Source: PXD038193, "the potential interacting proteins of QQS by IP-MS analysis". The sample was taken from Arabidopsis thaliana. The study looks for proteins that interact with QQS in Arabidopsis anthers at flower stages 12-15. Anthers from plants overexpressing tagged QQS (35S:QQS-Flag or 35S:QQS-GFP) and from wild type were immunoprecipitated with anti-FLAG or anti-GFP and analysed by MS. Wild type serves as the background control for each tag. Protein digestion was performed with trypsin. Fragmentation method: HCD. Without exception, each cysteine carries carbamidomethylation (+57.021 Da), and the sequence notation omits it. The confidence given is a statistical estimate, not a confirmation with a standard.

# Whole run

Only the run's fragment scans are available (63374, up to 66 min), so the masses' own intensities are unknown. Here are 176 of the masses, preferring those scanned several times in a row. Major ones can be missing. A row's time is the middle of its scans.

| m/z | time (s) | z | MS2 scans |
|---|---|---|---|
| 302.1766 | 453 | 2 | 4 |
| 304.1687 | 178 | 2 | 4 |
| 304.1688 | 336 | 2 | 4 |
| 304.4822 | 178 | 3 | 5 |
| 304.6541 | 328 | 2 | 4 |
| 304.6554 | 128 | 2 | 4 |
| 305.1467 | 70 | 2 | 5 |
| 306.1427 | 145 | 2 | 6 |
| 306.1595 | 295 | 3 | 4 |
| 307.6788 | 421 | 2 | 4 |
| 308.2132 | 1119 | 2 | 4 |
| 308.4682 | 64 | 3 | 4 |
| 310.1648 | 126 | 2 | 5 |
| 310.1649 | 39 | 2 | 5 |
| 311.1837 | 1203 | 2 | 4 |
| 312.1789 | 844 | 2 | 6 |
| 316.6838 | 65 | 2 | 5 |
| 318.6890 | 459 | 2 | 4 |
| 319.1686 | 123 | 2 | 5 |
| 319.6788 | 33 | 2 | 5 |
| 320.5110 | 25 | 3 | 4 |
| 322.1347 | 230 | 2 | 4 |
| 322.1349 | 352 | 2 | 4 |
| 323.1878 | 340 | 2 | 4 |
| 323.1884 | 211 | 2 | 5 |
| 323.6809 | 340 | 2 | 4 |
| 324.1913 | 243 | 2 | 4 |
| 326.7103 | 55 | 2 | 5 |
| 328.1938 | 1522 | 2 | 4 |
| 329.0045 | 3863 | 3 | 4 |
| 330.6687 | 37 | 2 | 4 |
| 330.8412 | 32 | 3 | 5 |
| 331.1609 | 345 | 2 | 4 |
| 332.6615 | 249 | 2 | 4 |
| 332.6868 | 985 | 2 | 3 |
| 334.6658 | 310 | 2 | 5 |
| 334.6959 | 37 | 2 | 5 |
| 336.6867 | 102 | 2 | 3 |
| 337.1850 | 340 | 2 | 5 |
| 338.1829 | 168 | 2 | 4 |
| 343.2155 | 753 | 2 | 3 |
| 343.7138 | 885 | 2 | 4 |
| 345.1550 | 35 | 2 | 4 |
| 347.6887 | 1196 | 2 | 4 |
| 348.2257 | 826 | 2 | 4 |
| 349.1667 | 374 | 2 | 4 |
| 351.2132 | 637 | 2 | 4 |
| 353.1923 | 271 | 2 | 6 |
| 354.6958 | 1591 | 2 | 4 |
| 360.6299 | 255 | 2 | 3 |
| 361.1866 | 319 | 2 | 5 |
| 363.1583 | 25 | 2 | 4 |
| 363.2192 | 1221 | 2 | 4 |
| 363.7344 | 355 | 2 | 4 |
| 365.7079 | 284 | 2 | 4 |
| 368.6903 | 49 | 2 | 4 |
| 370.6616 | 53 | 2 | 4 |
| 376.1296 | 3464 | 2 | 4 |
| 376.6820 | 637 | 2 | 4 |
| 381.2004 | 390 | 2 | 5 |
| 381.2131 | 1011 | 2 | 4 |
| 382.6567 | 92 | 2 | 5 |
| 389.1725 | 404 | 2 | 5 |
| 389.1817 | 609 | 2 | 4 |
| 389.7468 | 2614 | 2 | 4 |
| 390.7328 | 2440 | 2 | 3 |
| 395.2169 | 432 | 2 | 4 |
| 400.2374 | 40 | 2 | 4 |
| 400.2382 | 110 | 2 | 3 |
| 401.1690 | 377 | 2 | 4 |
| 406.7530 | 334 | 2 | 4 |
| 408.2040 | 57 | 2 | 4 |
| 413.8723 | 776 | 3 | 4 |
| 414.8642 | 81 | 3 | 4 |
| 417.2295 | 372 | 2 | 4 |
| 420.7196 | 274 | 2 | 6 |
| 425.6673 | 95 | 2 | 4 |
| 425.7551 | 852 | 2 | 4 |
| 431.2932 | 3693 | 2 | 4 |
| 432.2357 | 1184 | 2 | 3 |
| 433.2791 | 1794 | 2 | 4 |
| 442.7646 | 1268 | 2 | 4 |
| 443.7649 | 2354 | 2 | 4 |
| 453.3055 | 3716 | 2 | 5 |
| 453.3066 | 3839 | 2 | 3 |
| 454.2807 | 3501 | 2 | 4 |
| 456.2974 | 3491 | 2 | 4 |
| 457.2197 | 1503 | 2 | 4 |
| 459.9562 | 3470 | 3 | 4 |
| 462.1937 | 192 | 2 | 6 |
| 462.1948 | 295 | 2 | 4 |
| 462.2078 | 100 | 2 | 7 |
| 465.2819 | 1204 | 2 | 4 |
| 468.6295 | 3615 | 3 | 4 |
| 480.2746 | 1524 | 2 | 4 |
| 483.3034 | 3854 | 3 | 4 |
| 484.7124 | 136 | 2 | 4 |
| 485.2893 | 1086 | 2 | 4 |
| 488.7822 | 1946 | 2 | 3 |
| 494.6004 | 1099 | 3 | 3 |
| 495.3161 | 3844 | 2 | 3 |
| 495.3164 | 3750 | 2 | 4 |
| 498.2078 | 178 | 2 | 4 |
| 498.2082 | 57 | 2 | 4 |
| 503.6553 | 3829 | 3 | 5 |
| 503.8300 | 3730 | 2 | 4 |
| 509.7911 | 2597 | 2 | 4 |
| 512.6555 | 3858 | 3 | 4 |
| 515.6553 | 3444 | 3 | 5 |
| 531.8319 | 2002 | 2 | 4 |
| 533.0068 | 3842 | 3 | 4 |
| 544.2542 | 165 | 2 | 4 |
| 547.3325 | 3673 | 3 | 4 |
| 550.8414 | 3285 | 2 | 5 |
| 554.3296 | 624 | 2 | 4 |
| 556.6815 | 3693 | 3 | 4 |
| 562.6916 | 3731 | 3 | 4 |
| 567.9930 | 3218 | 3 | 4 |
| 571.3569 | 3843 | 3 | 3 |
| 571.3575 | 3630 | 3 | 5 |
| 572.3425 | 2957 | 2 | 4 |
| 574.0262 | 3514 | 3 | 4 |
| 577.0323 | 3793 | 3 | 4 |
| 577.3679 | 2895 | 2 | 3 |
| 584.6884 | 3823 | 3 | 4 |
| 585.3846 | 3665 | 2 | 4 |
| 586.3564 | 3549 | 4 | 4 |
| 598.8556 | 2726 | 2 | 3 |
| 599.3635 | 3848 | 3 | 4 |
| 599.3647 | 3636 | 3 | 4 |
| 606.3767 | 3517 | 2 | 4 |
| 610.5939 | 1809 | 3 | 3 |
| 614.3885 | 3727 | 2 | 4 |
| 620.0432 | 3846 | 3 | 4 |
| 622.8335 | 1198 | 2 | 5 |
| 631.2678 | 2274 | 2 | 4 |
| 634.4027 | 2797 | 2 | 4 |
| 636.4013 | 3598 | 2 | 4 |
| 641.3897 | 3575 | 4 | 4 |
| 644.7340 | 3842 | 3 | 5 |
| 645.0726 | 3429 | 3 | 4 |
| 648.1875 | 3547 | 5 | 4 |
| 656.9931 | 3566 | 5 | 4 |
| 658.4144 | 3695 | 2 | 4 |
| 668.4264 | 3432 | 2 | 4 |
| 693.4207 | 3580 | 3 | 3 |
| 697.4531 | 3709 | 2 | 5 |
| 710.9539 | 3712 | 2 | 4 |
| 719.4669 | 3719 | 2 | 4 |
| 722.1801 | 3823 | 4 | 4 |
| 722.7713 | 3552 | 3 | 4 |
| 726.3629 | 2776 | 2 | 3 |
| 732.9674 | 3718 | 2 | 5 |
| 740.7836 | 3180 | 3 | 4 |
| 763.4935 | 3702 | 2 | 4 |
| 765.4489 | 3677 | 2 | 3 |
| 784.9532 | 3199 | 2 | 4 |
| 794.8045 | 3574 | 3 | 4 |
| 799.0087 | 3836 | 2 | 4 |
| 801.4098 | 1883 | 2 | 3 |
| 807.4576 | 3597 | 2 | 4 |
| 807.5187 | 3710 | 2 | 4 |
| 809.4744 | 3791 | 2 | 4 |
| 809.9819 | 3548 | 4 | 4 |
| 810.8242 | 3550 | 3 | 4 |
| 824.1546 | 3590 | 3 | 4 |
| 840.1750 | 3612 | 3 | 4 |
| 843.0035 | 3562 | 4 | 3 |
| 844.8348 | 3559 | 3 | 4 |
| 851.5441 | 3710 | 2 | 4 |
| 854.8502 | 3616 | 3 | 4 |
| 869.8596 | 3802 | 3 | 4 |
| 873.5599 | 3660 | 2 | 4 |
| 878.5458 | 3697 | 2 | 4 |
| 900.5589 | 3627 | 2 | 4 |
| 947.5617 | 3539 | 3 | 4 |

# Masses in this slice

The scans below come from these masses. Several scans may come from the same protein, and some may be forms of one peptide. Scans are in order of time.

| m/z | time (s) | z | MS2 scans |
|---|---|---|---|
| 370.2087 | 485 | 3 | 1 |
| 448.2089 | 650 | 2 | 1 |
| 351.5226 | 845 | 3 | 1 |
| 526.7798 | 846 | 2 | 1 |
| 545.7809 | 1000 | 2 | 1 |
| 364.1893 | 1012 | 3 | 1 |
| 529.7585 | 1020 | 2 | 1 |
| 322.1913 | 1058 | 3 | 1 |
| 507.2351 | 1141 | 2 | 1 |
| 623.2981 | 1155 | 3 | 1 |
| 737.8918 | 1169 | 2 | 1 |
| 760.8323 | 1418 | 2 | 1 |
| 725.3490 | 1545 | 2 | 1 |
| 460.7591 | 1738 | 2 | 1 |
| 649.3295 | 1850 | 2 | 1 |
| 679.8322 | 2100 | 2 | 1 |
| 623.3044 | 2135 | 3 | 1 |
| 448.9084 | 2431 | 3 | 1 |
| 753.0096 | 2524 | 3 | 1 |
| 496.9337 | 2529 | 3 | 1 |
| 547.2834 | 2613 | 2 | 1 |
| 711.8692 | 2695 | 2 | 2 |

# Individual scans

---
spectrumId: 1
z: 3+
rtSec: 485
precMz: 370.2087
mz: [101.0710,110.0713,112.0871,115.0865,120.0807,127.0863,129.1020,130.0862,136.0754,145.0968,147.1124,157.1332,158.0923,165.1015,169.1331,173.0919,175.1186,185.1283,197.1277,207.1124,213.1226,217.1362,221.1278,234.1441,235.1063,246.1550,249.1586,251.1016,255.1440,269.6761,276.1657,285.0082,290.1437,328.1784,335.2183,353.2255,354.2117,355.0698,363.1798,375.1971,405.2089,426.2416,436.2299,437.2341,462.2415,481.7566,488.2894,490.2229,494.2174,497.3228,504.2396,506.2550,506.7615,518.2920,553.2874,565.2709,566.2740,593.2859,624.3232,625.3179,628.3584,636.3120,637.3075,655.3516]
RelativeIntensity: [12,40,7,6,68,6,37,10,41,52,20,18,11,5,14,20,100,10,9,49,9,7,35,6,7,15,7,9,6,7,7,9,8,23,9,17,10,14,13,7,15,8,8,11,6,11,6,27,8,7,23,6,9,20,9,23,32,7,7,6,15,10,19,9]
Peaks accounted for:
mz,ion
110.07,Imm-H
112.09,Imm-R-NH3
158.09,y1-NH3
175.12,y1
328.18,y5^2
405.21,y3
426.24,y7^2
437.23,b4-NH3
481.76,y8-H2O^2
518.29,y4
655.35,y5
Peptide: KEPVHLTER
Reliability: confident
From: Guanine nucleotide exchange factor SPIKE 1 (SPK1, Q8SAB7)

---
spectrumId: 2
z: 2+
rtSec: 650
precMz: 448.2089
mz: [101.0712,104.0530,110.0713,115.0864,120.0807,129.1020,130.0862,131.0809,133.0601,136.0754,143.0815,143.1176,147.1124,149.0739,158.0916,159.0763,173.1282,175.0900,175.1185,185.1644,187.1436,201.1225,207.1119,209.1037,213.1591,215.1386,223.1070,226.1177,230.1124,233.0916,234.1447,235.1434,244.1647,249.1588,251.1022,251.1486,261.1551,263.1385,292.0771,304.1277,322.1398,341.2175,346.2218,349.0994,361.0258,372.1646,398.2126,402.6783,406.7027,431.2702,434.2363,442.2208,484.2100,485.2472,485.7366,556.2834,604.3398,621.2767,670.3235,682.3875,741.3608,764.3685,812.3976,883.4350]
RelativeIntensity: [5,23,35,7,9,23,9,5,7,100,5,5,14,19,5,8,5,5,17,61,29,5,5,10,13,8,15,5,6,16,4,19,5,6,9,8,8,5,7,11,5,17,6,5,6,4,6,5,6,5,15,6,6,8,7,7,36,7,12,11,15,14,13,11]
Peaks accounted for:
mz,ion
104.05,Imm-M
158.09,y1-NH3
175.12,y1
292.08,b2
349.10,b3
434.24,y4
604.34,y6
764.37,y7
Peptide: MCGITSAR
Reliability: confident
From: N-(5'-phosphoribosyl)anthranilate isomerase 1, chloroplastic (PAI1, Q42440) (or a close relative)

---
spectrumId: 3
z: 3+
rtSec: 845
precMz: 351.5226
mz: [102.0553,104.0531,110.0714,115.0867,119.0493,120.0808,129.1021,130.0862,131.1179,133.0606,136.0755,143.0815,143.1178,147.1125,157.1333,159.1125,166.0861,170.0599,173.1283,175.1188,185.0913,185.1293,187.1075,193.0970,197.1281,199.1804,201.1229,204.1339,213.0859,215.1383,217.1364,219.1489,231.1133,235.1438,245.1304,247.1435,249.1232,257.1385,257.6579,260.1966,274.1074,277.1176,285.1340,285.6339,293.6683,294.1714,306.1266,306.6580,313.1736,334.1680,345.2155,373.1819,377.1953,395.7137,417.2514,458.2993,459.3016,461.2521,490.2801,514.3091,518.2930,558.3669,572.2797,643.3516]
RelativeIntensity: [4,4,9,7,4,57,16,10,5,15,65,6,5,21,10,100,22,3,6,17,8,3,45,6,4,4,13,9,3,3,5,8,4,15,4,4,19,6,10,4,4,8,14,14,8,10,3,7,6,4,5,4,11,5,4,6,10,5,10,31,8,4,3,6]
Peaks accounted for:
mz,ion
102.06,Imm-E
120.08,Imm-F
136.08,Imm-Y
175.12,y1
235.14,a2
245.13,b2-H2O
257.66,y4^2
313.17,y5-H2O^2
395.71,y6^2
514.31,y4
643.35,y5
Peptide: YVFEPNKR
Reliability: confident
From: Trifunctional UDP-glucose 4,6-dehydratase/UDP-4-keto-6-deoxy-D-glucose 3,5-epimerase/UDP-4-keto-L-rhamnose-reductase RHM2 (RHM2, Q9LPG6) (or a close relative)

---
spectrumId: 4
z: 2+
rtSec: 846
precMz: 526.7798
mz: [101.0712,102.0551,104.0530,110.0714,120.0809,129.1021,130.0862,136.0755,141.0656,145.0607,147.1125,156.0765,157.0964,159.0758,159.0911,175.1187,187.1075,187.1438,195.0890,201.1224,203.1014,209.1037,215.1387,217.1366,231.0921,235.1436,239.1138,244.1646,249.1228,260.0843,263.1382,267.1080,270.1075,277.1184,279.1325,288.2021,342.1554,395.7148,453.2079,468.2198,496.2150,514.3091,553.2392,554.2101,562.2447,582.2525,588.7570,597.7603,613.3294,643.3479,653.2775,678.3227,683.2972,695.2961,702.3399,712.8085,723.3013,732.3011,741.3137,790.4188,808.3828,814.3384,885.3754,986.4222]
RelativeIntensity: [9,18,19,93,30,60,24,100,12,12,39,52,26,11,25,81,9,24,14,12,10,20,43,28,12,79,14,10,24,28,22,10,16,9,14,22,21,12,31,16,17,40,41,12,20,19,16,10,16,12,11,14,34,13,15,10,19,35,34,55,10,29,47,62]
Same neutral mass as scan 3, at another charge and at about the same time. Recurring here: that scan's y1, y4, y5 and y6^2.
Peaks accounted for:
mz,ion
102.06,Imm-E
120.08,Imm-F
136.08,Imm-Y
175.12,y1
235.14,a2
263.14,b2
395.71,y6^2
514.31,y4
643.35,y5
790.42,y6
Peptide: YVFEPNKR
Reliability: fairly confident
From: Trifunctional UDP-glucose 4,6-dehydratase/UDP-4-keto-6-deoxy-D-glucose 3,5-epimerase/UDP-4-keto-L-rhamnose-reductase RHM2 (RHM2, Q9LPG6) (or a close relative)

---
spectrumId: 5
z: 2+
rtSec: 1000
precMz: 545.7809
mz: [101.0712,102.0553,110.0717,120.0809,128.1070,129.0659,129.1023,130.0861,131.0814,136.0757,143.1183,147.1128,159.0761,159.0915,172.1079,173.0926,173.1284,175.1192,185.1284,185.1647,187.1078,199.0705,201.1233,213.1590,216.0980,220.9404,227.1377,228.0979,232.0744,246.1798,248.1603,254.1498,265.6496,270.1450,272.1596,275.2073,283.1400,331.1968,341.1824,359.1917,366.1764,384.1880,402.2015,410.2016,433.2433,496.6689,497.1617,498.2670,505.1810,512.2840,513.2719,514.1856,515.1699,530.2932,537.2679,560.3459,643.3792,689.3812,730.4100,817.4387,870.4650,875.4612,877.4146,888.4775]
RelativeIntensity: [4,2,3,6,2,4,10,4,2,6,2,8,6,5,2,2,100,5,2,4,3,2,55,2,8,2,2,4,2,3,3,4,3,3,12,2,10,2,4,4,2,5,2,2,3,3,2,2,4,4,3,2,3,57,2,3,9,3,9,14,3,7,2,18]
Peaks accounted for:
mz,ion
102.06,Imm-E
129.10,y1-H2O
130.09,y1-NH3
147.11,y1
159.09,Imm-W
199.07,b2-NH3
216.10,b2
272.16,y5-NH3^2
275.21,y2
537.27,p-NH3^2
689.38,y6
875.46,y7
Peptide: TNWEDGLKK
Reliability: fairly confident
From: Trifunctional UDP-glucose 4,6-dehydratase/UDP-4-keto-6-deoxy-D-glucose 3,5-epimerase/UDP-4-keto-L-rhamnose-reductase RHM2 (RHM2, Q9LPG6)

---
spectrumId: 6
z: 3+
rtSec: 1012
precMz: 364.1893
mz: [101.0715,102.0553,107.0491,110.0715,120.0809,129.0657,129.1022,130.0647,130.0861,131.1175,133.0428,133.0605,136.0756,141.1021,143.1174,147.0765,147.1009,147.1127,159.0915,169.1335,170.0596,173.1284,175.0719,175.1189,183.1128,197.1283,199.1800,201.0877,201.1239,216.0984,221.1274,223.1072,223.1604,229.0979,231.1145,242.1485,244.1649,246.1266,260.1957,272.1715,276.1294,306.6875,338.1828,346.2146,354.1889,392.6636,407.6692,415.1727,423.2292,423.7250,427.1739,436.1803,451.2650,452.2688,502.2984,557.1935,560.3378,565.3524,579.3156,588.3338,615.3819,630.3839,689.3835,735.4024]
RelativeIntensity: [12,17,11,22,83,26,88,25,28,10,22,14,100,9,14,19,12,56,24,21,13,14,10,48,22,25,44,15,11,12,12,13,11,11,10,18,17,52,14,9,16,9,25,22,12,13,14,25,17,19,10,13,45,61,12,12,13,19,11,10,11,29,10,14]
Same neutral mass as scan 5, in a different charge state and at about the same time. Recurring here: scan 5's b2, y1 and y6.
Peaks accounted for:
mz,ion
102.06,Imm-E
129.10,y1-H2O
130.09,y1-NH3
147.11,y1
159.09,Imm-W
216.10,b2
223.16,y4^2
560.34,y5
689.38,y6
Peptide: TNWEDGLKK
Reliability: fairly confident
From: Trifunctional UDP-glucose 4,6-dehydratase/UDP-4-keto-6-deoxy-D-glucose 3,5-epimerase/UDP-4-keto-L-rhamnose-reductase RHM2 (RHM2, Q9LPG6)

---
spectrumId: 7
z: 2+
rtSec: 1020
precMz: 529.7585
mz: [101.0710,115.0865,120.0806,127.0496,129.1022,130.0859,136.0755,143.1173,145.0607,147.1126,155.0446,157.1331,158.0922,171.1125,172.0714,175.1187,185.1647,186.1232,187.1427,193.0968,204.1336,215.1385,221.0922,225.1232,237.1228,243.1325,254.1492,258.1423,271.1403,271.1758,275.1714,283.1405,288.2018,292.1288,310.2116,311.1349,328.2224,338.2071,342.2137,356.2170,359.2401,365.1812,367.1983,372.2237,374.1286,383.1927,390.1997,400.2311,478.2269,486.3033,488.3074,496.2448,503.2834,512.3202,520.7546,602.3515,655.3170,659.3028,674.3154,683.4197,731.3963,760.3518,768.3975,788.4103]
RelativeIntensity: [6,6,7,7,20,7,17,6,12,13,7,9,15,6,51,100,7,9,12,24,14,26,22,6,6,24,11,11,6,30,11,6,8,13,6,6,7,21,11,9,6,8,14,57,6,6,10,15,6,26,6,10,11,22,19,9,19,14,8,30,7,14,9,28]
Peaks accounted for:
mz,ion
101.07,a1
129.10,y1-H2O
130.09,y1-NH3
136.08,Imm-Y
147.11,y1
158.09,a2
186.12,y2-H2O
204.13,y2
271.18,a3
367.20,y3
383.19,b4-NH3
478.23,y4-H2O
496.24,y4
520.75,p-H2O^2
659.30,y5
674.32,b6-H2O
760.35,y6
Peptide: QGITYEYGK
Reliability: fairly confident
From: Trifunctional UDP-glucose 4,6-dehydratase/UDP-4-keto-6-deoxy-D-glucose 3,5-epimerase/UDP-4-keto-L-rhamnose-reductase RHM2 (RHM2, Q9LPG6)
Likely also present: GNVGEVLDQK, charge 2, m/z 529.78; its peaks: b2 172.07, b3 271.14, y2 275.17, y3 390.20, y4 503.28, y5 602.35, y6 731.40, y7 788.41

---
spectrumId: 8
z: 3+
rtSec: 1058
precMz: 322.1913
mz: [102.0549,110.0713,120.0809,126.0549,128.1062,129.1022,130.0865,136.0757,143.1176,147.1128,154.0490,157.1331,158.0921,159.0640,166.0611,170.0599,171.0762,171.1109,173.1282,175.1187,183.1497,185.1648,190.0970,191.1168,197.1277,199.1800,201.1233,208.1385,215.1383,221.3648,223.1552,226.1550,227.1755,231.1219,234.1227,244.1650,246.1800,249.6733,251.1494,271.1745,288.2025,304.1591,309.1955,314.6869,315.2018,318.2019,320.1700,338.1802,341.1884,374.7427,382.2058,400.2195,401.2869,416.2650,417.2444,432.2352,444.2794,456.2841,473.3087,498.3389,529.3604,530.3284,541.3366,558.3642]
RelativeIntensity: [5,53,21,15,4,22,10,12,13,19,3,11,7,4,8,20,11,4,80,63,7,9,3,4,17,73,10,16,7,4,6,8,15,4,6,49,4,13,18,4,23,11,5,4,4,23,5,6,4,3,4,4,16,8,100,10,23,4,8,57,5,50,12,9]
Peaks accounted for:
mz,ion
102.05,a1
110.07,Imm-H
158.09,y1-NH3
175.12,y1
249.67,y4^2
271.17,y2-NH3
288.20,y2
318.20,y5^2
320.17,int(SLH-H2O)
338.18,int(SLH)
374.74,y6^2
401.29,y3
498.34,y4
Peptide: ESLHPILR
Reliability: confident
From: Guanine nucleotide exchange factor SPIKE 1 (SPK1, Q8SAB7)

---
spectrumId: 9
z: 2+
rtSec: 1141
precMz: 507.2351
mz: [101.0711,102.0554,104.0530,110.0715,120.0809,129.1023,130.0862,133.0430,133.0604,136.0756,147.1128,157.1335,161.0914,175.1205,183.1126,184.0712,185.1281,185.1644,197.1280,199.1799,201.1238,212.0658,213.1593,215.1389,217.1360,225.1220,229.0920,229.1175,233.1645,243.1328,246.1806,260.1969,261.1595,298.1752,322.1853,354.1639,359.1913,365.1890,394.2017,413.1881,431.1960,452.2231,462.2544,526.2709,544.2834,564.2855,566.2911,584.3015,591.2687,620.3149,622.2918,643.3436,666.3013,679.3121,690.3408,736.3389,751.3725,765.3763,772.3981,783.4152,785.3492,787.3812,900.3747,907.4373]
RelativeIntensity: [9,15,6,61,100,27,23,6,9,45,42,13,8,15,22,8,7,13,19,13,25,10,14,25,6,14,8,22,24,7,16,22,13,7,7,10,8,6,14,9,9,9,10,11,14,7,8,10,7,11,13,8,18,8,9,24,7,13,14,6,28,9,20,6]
Peaks accounted for:
mz,ion
129.10,y1-H2O
130.09,y1-NH3
133.04,Imm-C(cam)
136.08,Imm-Y
147.11,y1
201.12,a2
229.12,b2
260.20,y2
462.25,y4
622.29,y5
785.35,y6
900.37,y7
Peptide: LDYCSDLK
Reliability: confident
From: Trifunctional UDP-glucose 4,6-dehydratase/UDP-4-keto-6-deoxy-D-glucose 3,5-epimerase/UDP-4-keto-L-rhamnose-reductase RHM2 (RHM2, Q9LPG6)

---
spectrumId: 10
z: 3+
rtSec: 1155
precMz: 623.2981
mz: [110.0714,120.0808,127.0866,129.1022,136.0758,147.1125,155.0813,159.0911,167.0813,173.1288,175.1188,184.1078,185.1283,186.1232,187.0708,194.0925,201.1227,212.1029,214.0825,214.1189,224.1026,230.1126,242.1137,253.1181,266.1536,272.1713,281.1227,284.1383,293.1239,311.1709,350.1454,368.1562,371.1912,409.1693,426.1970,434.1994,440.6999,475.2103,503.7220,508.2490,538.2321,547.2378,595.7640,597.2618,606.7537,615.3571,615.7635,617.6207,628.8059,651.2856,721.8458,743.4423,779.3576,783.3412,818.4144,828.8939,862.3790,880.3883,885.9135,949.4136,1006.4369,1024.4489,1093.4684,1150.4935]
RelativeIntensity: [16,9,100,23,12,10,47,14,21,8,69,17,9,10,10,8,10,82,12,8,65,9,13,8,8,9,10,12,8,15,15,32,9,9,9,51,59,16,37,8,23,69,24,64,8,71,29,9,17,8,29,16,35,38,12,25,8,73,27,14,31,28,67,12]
Peaks accounted for:
mz,ion
110.07,Imm-H
159.09,Imm-W
175.12,y1
184.11,a2
186.12,y3-H2O^2
194.09,b2-H2O
212.10,b2
311.17,b3
409.17,b4-NH3
426.20,b4
617.62,p-NH3^3
628.81,y10^2
721.85,y11^2
743.44,y6
779.36,y12^2
828.89,y13^2
885.91,y14^2
Peptide: PNVDWCESHKPETIR
Reliability: confident
From: Trifunctional UDP-glucose 4,6-dehydratase/UDP-4-keto-6-deoxy-D-glucose 3,5-epimerase/UDP-4-keto-L-rhamnose-reductase RHM2 (RHM2, Q9LPG6)

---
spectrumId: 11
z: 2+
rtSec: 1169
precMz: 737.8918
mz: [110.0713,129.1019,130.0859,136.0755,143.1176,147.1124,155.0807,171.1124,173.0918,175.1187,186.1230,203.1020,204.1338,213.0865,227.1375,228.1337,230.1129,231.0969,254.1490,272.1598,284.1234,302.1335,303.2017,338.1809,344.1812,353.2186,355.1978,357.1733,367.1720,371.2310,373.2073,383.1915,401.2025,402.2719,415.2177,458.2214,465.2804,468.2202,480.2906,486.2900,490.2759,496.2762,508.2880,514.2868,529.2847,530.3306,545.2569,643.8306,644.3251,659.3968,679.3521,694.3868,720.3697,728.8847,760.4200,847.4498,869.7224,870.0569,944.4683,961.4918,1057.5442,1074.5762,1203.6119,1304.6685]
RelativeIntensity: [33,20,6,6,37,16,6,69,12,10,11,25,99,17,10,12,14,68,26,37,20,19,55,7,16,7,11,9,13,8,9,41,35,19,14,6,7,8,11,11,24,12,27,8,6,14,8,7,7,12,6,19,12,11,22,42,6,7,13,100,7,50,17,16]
Peaks accounted for:
mz,ion
129.10,y1-H2O
130.09,y1-NH3
143.12,a2
147.11,y1
155.08,int(AT-H2O)
171.11,b2
173.09,int(AT)
186.12,y2-H2O
203.10,int(TE-CO)
204.13,y2
213.09,int(TE-H2O)
228.13,int(IN)
231.10,int(TE)
254.15,b3-H2O
272.16,b3
284.12,int(ATE-H2O)
302.13,int(ATE)
303.20,y3
344.18,int(TEI)
357.17,int(EIN)
373.21,a4
383.19,b4-H2O
401.20,b4
402.27,y4
415.22,int(ATEI)
458.22,int(TEIN)
486.29,a5
496.28,b5-H2O
514.29,b5
530.33,y5
643.83,y12-H2O^2
644.33,y12-NH3^2
679.35,y13-H2O^2
728.88,p-H2O^2
760.42,y7
847.45,y8
944.47,y9-NH3
961.49,y9
1057.54,y10-NH3
1074.58,y10
1203.61,y11
1304.67,y12
Peptide: VATEINSTEQVVGK
Reliability: confident
From: Magnesium-chelatase subunit ChlI-1, chloroplastic (CHLI1, P16127)

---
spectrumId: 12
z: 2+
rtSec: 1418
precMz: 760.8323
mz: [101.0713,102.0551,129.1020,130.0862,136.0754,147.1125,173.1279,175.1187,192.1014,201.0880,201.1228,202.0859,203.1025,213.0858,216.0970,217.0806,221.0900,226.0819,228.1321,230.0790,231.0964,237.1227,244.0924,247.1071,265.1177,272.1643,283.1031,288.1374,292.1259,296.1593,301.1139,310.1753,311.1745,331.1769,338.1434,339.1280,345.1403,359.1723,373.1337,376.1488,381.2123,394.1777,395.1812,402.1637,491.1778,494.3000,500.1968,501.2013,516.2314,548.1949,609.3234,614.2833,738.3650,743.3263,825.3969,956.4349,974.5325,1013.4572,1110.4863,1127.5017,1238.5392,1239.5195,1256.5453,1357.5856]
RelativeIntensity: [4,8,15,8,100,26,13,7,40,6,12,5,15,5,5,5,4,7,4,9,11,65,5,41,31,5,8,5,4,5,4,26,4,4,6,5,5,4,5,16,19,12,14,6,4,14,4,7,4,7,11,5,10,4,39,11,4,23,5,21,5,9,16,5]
Peaks accounted for:
mz,ion
102.06,Imm-E
129.10,y1-H2O
130.09,y1-NH3
136.08,Imm-Y
147.11,y1
203.10,int(TE-CO)
213.09,int(TE-H2O)
216.10,int(EN-CO)
217.08,int(SE)
226.08,int(EN-H2O)
231.10,int(TE)
237.12,a2
244.09,int(EN)
247.11,b2-H2O
265.12,b2
283.10,int(ENG-H2O)
301.11,int(ENG)
310.18,y2
345.14,int(TEN)
376.15,b3-H2O
381.21,y3
402.16,int(TENG)
491.18,b4-NH3
494.30,y4
548.19,b5-NH3
609.32,y5
738.37,y6
825.40,y7
956.43,y8
1013.46,y9
1127.50,y10
1238.54,y11-H2O
1239.52,y11-NH3
1256.55,y11
1357.59,y12
Peptide: YTENGMSEDLAYK
Reliability: confident
From: Ketol-acid reductoisomerase, chloroplastic (At3g58610, Q05758)

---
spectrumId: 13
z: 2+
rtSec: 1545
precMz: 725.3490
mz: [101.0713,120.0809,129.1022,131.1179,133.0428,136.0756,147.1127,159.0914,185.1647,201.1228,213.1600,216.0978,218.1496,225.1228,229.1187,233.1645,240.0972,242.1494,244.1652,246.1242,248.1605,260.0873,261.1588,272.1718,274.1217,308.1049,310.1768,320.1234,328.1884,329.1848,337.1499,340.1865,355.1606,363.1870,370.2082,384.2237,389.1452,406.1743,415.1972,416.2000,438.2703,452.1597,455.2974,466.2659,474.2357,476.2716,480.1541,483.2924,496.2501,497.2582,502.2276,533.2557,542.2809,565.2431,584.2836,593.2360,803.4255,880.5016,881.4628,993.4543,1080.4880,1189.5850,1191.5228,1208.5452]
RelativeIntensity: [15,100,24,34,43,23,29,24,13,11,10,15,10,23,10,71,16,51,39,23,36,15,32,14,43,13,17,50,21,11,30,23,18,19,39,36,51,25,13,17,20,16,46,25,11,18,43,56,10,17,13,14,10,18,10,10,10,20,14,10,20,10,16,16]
Peaks accounted for:
mz,ion
101.07,Imm-Q
129.10,y1-H2O
147.11,y1
201.12,y2-NH3
218.15,y2
225.12,b2-NH3
242.15,b2
329.18,y3-H2O
370.21,b3
533.26,y5
993.45,y9
1080.49,y10
1191.52,y11-NH3
1208.55,y11
Peptide: LQQSLSEMADEAK
Reliability: confident
From: Guanine nucleotide exchange factor SPIKE 1 (SPK1, Q8SAB7)

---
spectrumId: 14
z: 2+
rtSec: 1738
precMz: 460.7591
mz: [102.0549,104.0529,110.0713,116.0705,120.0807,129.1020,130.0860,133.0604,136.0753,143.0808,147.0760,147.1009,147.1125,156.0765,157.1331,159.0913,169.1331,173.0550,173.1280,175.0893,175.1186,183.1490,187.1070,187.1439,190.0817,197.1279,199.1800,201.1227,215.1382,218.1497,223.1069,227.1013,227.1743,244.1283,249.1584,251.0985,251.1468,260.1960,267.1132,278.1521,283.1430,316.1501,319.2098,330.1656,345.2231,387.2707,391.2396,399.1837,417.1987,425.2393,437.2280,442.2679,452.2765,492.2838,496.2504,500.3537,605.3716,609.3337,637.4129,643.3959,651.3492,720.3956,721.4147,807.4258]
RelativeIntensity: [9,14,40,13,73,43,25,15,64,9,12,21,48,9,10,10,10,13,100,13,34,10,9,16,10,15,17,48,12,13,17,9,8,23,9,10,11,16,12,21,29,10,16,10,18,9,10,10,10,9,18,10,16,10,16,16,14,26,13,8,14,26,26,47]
Peaks accounted for:
mz,ion
104.05,Imm-M
129.10,y1-H2O
130.09,y1-NH3
147.11,y1
173.13,a2
201.12,b2
278.15,y2
316.15,b3
330.17,int(DLT)
391.24,y3
417.20,int(SDLT)
492.28,y4
605.37,y5
720.40,y6
807.43,y7
Peptide: LSDLTLMK
Reliability: confident
From: Guanine nucleotide exchange factor SPIKE 1 (SPK1, Q8SAB7)

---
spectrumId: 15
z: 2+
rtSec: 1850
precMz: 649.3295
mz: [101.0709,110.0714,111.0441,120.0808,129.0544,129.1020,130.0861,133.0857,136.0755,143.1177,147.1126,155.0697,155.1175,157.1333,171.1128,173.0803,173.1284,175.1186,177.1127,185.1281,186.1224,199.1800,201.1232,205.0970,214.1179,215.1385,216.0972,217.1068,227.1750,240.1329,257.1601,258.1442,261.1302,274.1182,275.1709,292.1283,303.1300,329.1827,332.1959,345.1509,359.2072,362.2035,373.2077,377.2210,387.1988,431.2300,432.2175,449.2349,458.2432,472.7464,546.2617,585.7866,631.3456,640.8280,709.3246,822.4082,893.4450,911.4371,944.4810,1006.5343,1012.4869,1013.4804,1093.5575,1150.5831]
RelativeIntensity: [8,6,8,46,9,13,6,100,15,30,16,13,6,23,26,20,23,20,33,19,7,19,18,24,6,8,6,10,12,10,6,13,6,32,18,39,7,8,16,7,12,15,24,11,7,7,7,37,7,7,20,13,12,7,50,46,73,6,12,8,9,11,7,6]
Peaks accounted for:
mz,ion
101.07,Imm-Q
120.08,Imm-F
136.08,Imm-Y
175.12,y1
205.10,b2
240.13,int(GSI-H2O)
258.14,int(GSI)
274.12,b3-H2O
292.13,b3
329.18,int(GSIA)
387.20,b4-H2O
432.22,y3
458.24,b5-H2O
546.26,y4
709.32,y5
822.41,y6
893.45,y7
1006.53,y8
1093.56,y9
1150.58,y10
Peptide: FGSIALYNQER
Reliability: confident
From: Guanine nucleotide exchange factor SPIKE 1 (SPK1, Q8SAB7)

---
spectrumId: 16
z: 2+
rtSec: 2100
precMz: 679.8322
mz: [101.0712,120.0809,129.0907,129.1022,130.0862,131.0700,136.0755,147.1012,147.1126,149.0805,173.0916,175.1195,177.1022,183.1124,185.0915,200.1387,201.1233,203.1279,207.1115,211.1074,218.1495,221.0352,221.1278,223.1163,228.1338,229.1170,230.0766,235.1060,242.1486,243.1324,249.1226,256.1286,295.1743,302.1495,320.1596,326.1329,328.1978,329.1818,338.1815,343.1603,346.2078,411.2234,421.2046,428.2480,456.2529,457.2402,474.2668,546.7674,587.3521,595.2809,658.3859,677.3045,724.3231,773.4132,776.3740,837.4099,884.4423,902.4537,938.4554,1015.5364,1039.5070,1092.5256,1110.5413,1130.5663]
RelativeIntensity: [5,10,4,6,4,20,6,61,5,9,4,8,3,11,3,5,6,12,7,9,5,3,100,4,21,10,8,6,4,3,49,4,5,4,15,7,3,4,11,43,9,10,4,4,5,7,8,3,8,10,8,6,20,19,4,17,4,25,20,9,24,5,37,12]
Peaks accounted for:
mz,ion
101.07,Imm-Q
120.08,Imm-F
136.08,Imm-Y
173.09,int(AT)
175.12,y1
221.13,a2
243.13,int(LE)
249.12,b2
302.15,b3-H2O
320.16,b3
338.18,y2
421.20,b4
546.77,y9-H2O^2
595.28,y4
724.32,y5
837.41,y6
938.46,y7
1039.51,y8
1092.53,y9-H2O
1110.54,y9
Peptide: TFATTLEQEYR
Reliability: confident
From: Ketol-acid reductoisomerase, chloroplastic (At3g58610, Q05758)

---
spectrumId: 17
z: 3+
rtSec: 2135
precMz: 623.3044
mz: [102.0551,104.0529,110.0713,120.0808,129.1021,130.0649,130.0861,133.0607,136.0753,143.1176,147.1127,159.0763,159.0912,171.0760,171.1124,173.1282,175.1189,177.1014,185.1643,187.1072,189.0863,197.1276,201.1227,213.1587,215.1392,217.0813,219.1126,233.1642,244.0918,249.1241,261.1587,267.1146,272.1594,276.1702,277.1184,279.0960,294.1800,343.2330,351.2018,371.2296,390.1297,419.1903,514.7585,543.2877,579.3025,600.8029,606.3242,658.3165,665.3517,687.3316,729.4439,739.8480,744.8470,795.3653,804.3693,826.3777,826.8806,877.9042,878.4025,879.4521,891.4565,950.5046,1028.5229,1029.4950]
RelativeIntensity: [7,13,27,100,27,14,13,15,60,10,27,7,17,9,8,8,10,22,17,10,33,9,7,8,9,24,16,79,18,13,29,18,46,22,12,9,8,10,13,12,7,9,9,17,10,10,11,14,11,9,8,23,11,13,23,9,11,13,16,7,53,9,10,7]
Peaks accounted for:
mz,ion
102.06,Imm-E
110.07,Imm-H
120.08,Imm-F
129.10,y1-H2O
130.09,y1-NH3
136.08,Imm-Y
143.12,int(GI-CO)
147.11,y1
171.11,int(GI)
233.16,a2
249.12,int(FE-CO)
261.16,b2
276.17,y2-H2O
277.12,int(FE)
279.10,int(YD)
294.18,y2
351.20,y3
514.76,y10^2
600.80,y12^2
658.32,y13^2
739.85,y14^2
795.37,y15-H2O^2
804.37,y15^2
877.90,y16^2
878.40,y16^2 iso1
891.46,y9
1028.52,y10
Peptide: IFEYDATHPEGSGIGFK
Reliability: fairly confident
From: Trifunctional UDP-glucose 4,6-dehydratase/UDP-4-keto-6-deoxy-D-glucose 3,5-epimerase/UDP-4-keto-L-rhamnose-reductase RHM2 (RHM2, Q9LPG6)

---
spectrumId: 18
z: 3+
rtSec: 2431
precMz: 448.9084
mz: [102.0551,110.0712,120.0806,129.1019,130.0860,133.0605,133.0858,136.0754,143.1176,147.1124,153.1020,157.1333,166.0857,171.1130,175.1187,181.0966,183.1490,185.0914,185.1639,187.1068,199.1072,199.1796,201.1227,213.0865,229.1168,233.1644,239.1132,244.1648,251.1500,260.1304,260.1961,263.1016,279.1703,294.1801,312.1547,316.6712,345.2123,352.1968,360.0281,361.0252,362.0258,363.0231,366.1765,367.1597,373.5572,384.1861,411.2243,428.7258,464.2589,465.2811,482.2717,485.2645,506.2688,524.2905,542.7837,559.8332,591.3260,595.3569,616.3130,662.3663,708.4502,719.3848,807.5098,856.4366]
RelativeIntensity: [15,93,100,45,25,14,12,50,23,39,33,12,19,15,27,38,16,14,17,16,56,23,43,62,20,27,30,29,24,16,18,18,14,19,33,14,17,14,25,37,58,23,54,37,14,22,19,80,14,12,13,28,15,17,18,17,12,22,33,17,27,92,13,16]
Peaks accounted for:
mz,ion
110.07,Imm-H
120.08,Imm-F
175.12,y1
233.16,a2
366.18,int(DLH)
428.73,y8^2
485.26,y9^2
542.78,y10^2
591.33,y5
616.31,y11^2
662.37,y6
719.38,y7
856.44,y8
Peptide: IFDLHGATLMAR
Reliability: confident
From: Guanine nucleotide exchange factor SPIKE 1 (SPK1, Q8SAB7)

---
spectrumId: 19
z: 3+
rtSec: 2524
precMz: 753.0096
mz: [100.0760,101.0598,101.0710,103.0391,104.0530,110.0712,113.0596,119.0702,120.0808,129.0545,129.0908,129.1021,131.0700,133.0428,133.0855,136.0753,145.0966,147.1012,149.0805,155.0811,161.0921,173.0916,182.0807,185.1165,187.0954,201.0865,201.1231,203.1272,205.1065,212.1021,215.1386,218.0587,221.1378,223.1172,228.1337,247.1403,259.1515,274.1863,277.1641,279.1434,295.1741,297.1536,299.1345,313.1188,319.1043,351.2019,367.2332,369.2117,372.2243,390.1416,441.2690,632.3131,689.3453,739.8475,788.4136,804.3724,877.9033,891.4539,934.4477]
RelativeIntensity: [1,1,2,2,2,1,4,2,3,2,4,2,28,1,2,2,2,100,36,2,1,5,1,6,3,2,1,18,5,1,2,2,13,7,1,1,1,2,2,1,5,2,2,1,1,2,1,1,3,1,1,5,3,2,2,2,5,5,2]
Compared with scan 17, the neutral mass is about 389.12 Da heavier. Recurring here: scan 17's y3, y9, y14^2, y15^2 and y16^2.
Peaks accounted for:
mz,ion
110.07,Imm-H
120.08,Imm-F
129.10,y1-H2O
133.04,Imm-C(cam)
136.08,Imm-Y
145.10,a2
155.08,b2-H2O
173.09,b2
212.10,b3-H2O
351.20,y3
390.14,b4
739.85,y14^2
804.37,y15^2
877.90,y16^2
891.45,y9
934.45,y17^2
Peptide: ATGCIFEYDATHPEGSGIGFK
Reliability: fairly confident
From: Trifunctional UDP-glucose 4,6-dehydratase/UDP-4-keto-6-deoxy-D-glucose 3,5-epimerase/UDP-4-keto-L-rhamnose-reductase RHM2 (RHM2, Q9LPG6)

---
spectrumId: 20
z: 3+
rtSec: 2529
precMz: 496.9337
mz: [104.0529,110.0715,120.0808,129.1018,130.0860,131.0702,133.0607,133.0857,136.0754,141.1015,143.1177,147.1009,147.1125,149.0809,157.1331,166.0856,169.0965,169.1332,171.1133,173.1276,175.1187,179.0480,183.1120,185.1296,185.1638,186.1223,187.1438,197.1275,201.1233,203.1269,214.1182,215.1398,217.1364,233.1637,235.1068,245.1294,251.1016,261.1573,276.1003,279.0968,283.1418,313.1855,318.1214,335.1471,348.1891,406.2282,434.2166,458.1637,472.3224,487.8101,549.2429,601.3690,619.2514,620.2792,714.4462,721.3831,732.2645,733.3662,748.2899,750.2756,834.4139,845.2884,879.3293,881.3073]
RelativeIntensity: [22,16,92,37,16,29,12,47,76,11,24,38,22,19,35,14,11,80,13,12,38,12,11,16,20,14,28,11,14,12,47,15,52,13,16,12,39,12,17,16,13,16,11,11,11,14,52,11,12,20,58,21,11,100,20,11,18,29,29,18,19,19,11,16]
Peaks accounted for:
mz,ion
175.12,y1
186.12,a2
214.12,b2
313.19,b3
318.12,y2-NH3
335.15,y2
434.22,y3
549.24,y4
620.28,y5
733.37,y6
834.41,y7
Peptide: VNVAGTLTLADVCR
Reliability: confident
From: Trifunctional UDP-glucose 4,6-dehydratase/UDP-4-keto-6-deoxy-D-glucose 3,5-epimerase/UDP-4-keto-L-rhamnose-reductase RHM2 (RHM2, Q9LPG6) (or a close relative)

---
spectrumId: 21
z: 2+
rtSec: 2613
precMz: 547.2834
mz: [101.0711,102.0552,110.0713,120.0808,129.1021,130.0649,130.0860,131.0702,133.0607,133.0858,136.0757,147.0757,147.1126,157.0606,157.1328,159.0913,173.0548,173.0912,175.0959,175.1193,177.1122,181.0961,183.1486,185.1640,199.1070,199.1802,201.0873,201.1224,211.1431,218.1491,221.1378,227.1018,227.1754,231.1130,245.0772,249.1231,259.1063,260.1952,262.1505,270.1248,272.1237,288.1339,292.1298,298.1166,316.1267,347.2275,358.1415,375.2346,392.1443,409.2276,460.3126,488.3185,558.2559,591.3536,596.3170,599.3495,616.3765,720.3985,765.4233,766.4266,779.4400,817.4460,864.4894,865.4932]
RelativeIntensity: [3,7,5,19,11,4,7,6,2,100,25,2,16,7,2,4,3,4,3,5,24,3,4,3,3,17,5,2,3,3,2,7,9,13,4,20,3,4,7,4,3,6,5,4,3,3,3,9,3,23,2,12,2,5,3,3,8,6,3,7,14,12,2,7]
Peaks accounted for:
mz,ion
102.06,a1
120.08,Imm-F
129.10,y1-H2O
130.09,y1-NH3
147.11,y1
249.12,a2
259.11,b2-H2O
260.20,y2
347.23,y3
358.14,int(PEM)
409.23,y7^2
460.31,y4
558.26,int(PEMLS)
591.35,y5
720.40,y6
817.45,y7
Peptide: EFPEMLSIK
Reliability: confident
From: Trifunctional UDP-glucose 4,6-dehydratase/UDP-4-keto-6-deoxy-D-glucose 3,5-epimerase/UDP-4-keto-L-rhamnose-reductase RHM2 (RHM2, Q9LPG6) (or a close relative)

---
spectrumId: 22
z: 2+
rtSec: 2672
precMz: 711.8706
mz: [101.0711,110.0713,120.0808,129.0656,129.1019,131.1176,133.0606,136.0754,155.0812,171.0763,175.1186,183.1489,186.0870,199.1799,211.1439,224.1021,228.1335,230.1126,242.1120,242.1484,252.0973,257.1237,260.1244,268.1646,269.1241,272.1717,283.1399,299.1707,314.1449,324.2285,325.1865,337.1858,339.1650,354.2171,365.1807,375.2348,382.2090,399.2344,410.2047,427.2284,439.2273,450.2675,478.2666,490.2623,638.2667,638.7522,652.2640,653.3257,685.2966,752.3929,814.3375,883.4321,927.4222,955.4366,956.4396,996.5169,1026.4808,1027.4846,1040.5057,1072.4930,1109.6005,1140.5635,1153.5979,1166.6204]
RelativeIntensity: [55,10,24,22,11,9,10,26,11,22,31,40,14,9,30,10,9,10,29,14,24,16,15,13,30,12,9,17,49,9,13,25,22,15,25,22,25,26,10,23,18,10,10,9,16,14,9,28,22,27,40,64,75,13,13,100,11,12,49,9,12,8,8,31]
Peaks accounted for:
mz,ion
101.07,a2
129.07,b2
136.08,Imm-Y
175.12,y1
257.12,b3
299.17,int(QGI)
314.14,b4
375.23,y3
399.23,a5
410.20,b5-NH3
427.23,b5
490.26,y4
653.33,y5
752.39,y6
883.43,y7
996.52,y8
1109.60,y9
1166.62,y10
Peptide: GAQGIIMVYDVTR
Reliability: confident
From: Ras-related protein RABC1 (RABC1, O23657)

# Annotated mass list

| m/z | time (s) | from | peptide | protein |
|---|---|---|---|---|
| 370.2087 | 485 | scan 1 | KEPVHLTER | SPK1 |
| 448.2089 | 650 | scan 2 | MCGITSAR | PAI1 (or a close relative) |
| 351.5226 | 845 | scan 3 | YVFEPNKR | RHM2 (or a close relative) |
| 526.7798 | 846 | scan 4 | YVFEPNKR | RHM2 (or a close relative) |
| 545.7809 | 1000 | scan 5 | TNWEDGLKK | RHM2 |
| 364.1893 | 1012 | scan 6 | TNWEDGLKK | RHM2 |
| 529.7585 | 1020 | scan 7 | QGITYEYGK | RHM2 |
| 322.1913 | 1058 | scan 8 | ESLHPILR | SPK1 |
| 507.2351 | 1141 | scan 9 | LDYCSDLK | RHM2 |
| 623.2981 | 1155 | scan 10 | PNVDWCESHKPETIR | RHM2 |
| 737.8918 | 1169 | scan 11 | VATEINSTEQVVGK | CHLI1 |
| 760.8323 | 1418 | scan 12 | YTENGMSEDLAYK | At3g58610 |
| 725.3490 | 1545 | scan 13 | LQQSLSEMADEAK | SPK1 |
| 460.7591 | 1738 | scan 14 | LSDLTLMK | SPK1 |
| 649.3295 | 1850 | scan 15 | FGSIALYNQER | SPK1 |
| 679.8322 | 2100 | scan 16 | TFATTLEQEYR | At3g58610 |
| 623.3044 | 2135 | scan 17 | IFEYDATHPEGSGIGFK | RHM2 |
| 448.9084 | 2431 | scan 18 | IFDLHGATLMAR | SPK1 |
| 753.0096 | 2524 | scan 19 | ATGCIFEYDATHPEGSGIGFK | RHM2 |
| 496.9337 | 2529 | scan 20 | VNVAGTLTLADVCR | RHM2 (or a close relative) |
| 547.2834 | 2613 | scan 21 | EFPEMLSIK | RHM2 (or a close relative) |
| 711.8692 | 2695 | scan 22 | GAQGIIMVYDVTR | RABC1 |

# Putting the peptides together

- Scans 1, 8, 13, 14, 15 and 18: 6 peptides of Guanine nucleotide exchange factor SPIKE 1 (SPK1, Q8SAB7). These scans cover residues 171-181, 244-252, 398-405, 1123-1130, 1201-1212 and 1295-1307 of its 1830 residues.
- Scans 3, 4, 5, 6, 7, 9, 10, 17, 19, 20 and 21: 9 peptides of Trifunctional UDP-glucose 4,6-dehydratase/UDP-4-keto-6-deoxy-D-glucose 3,5-epimerase/UDP-4-keto-L-rhamnose-reductase RHM2 (RHM2, Q9LPG6). These scans cover residues 43-50, 308-316, 405-413, 444-472, 482-502, 645-653 and 659-666 of its 667 residues. 3 of the peptides could also come from a close relative.
- Scans 12 and 16: 2 peptides of Ketol-acid reductoisomerase, chloroplastic (At3g58610, Q05758). These scans cover residues 297-307 and 332-344 of its 591 residues.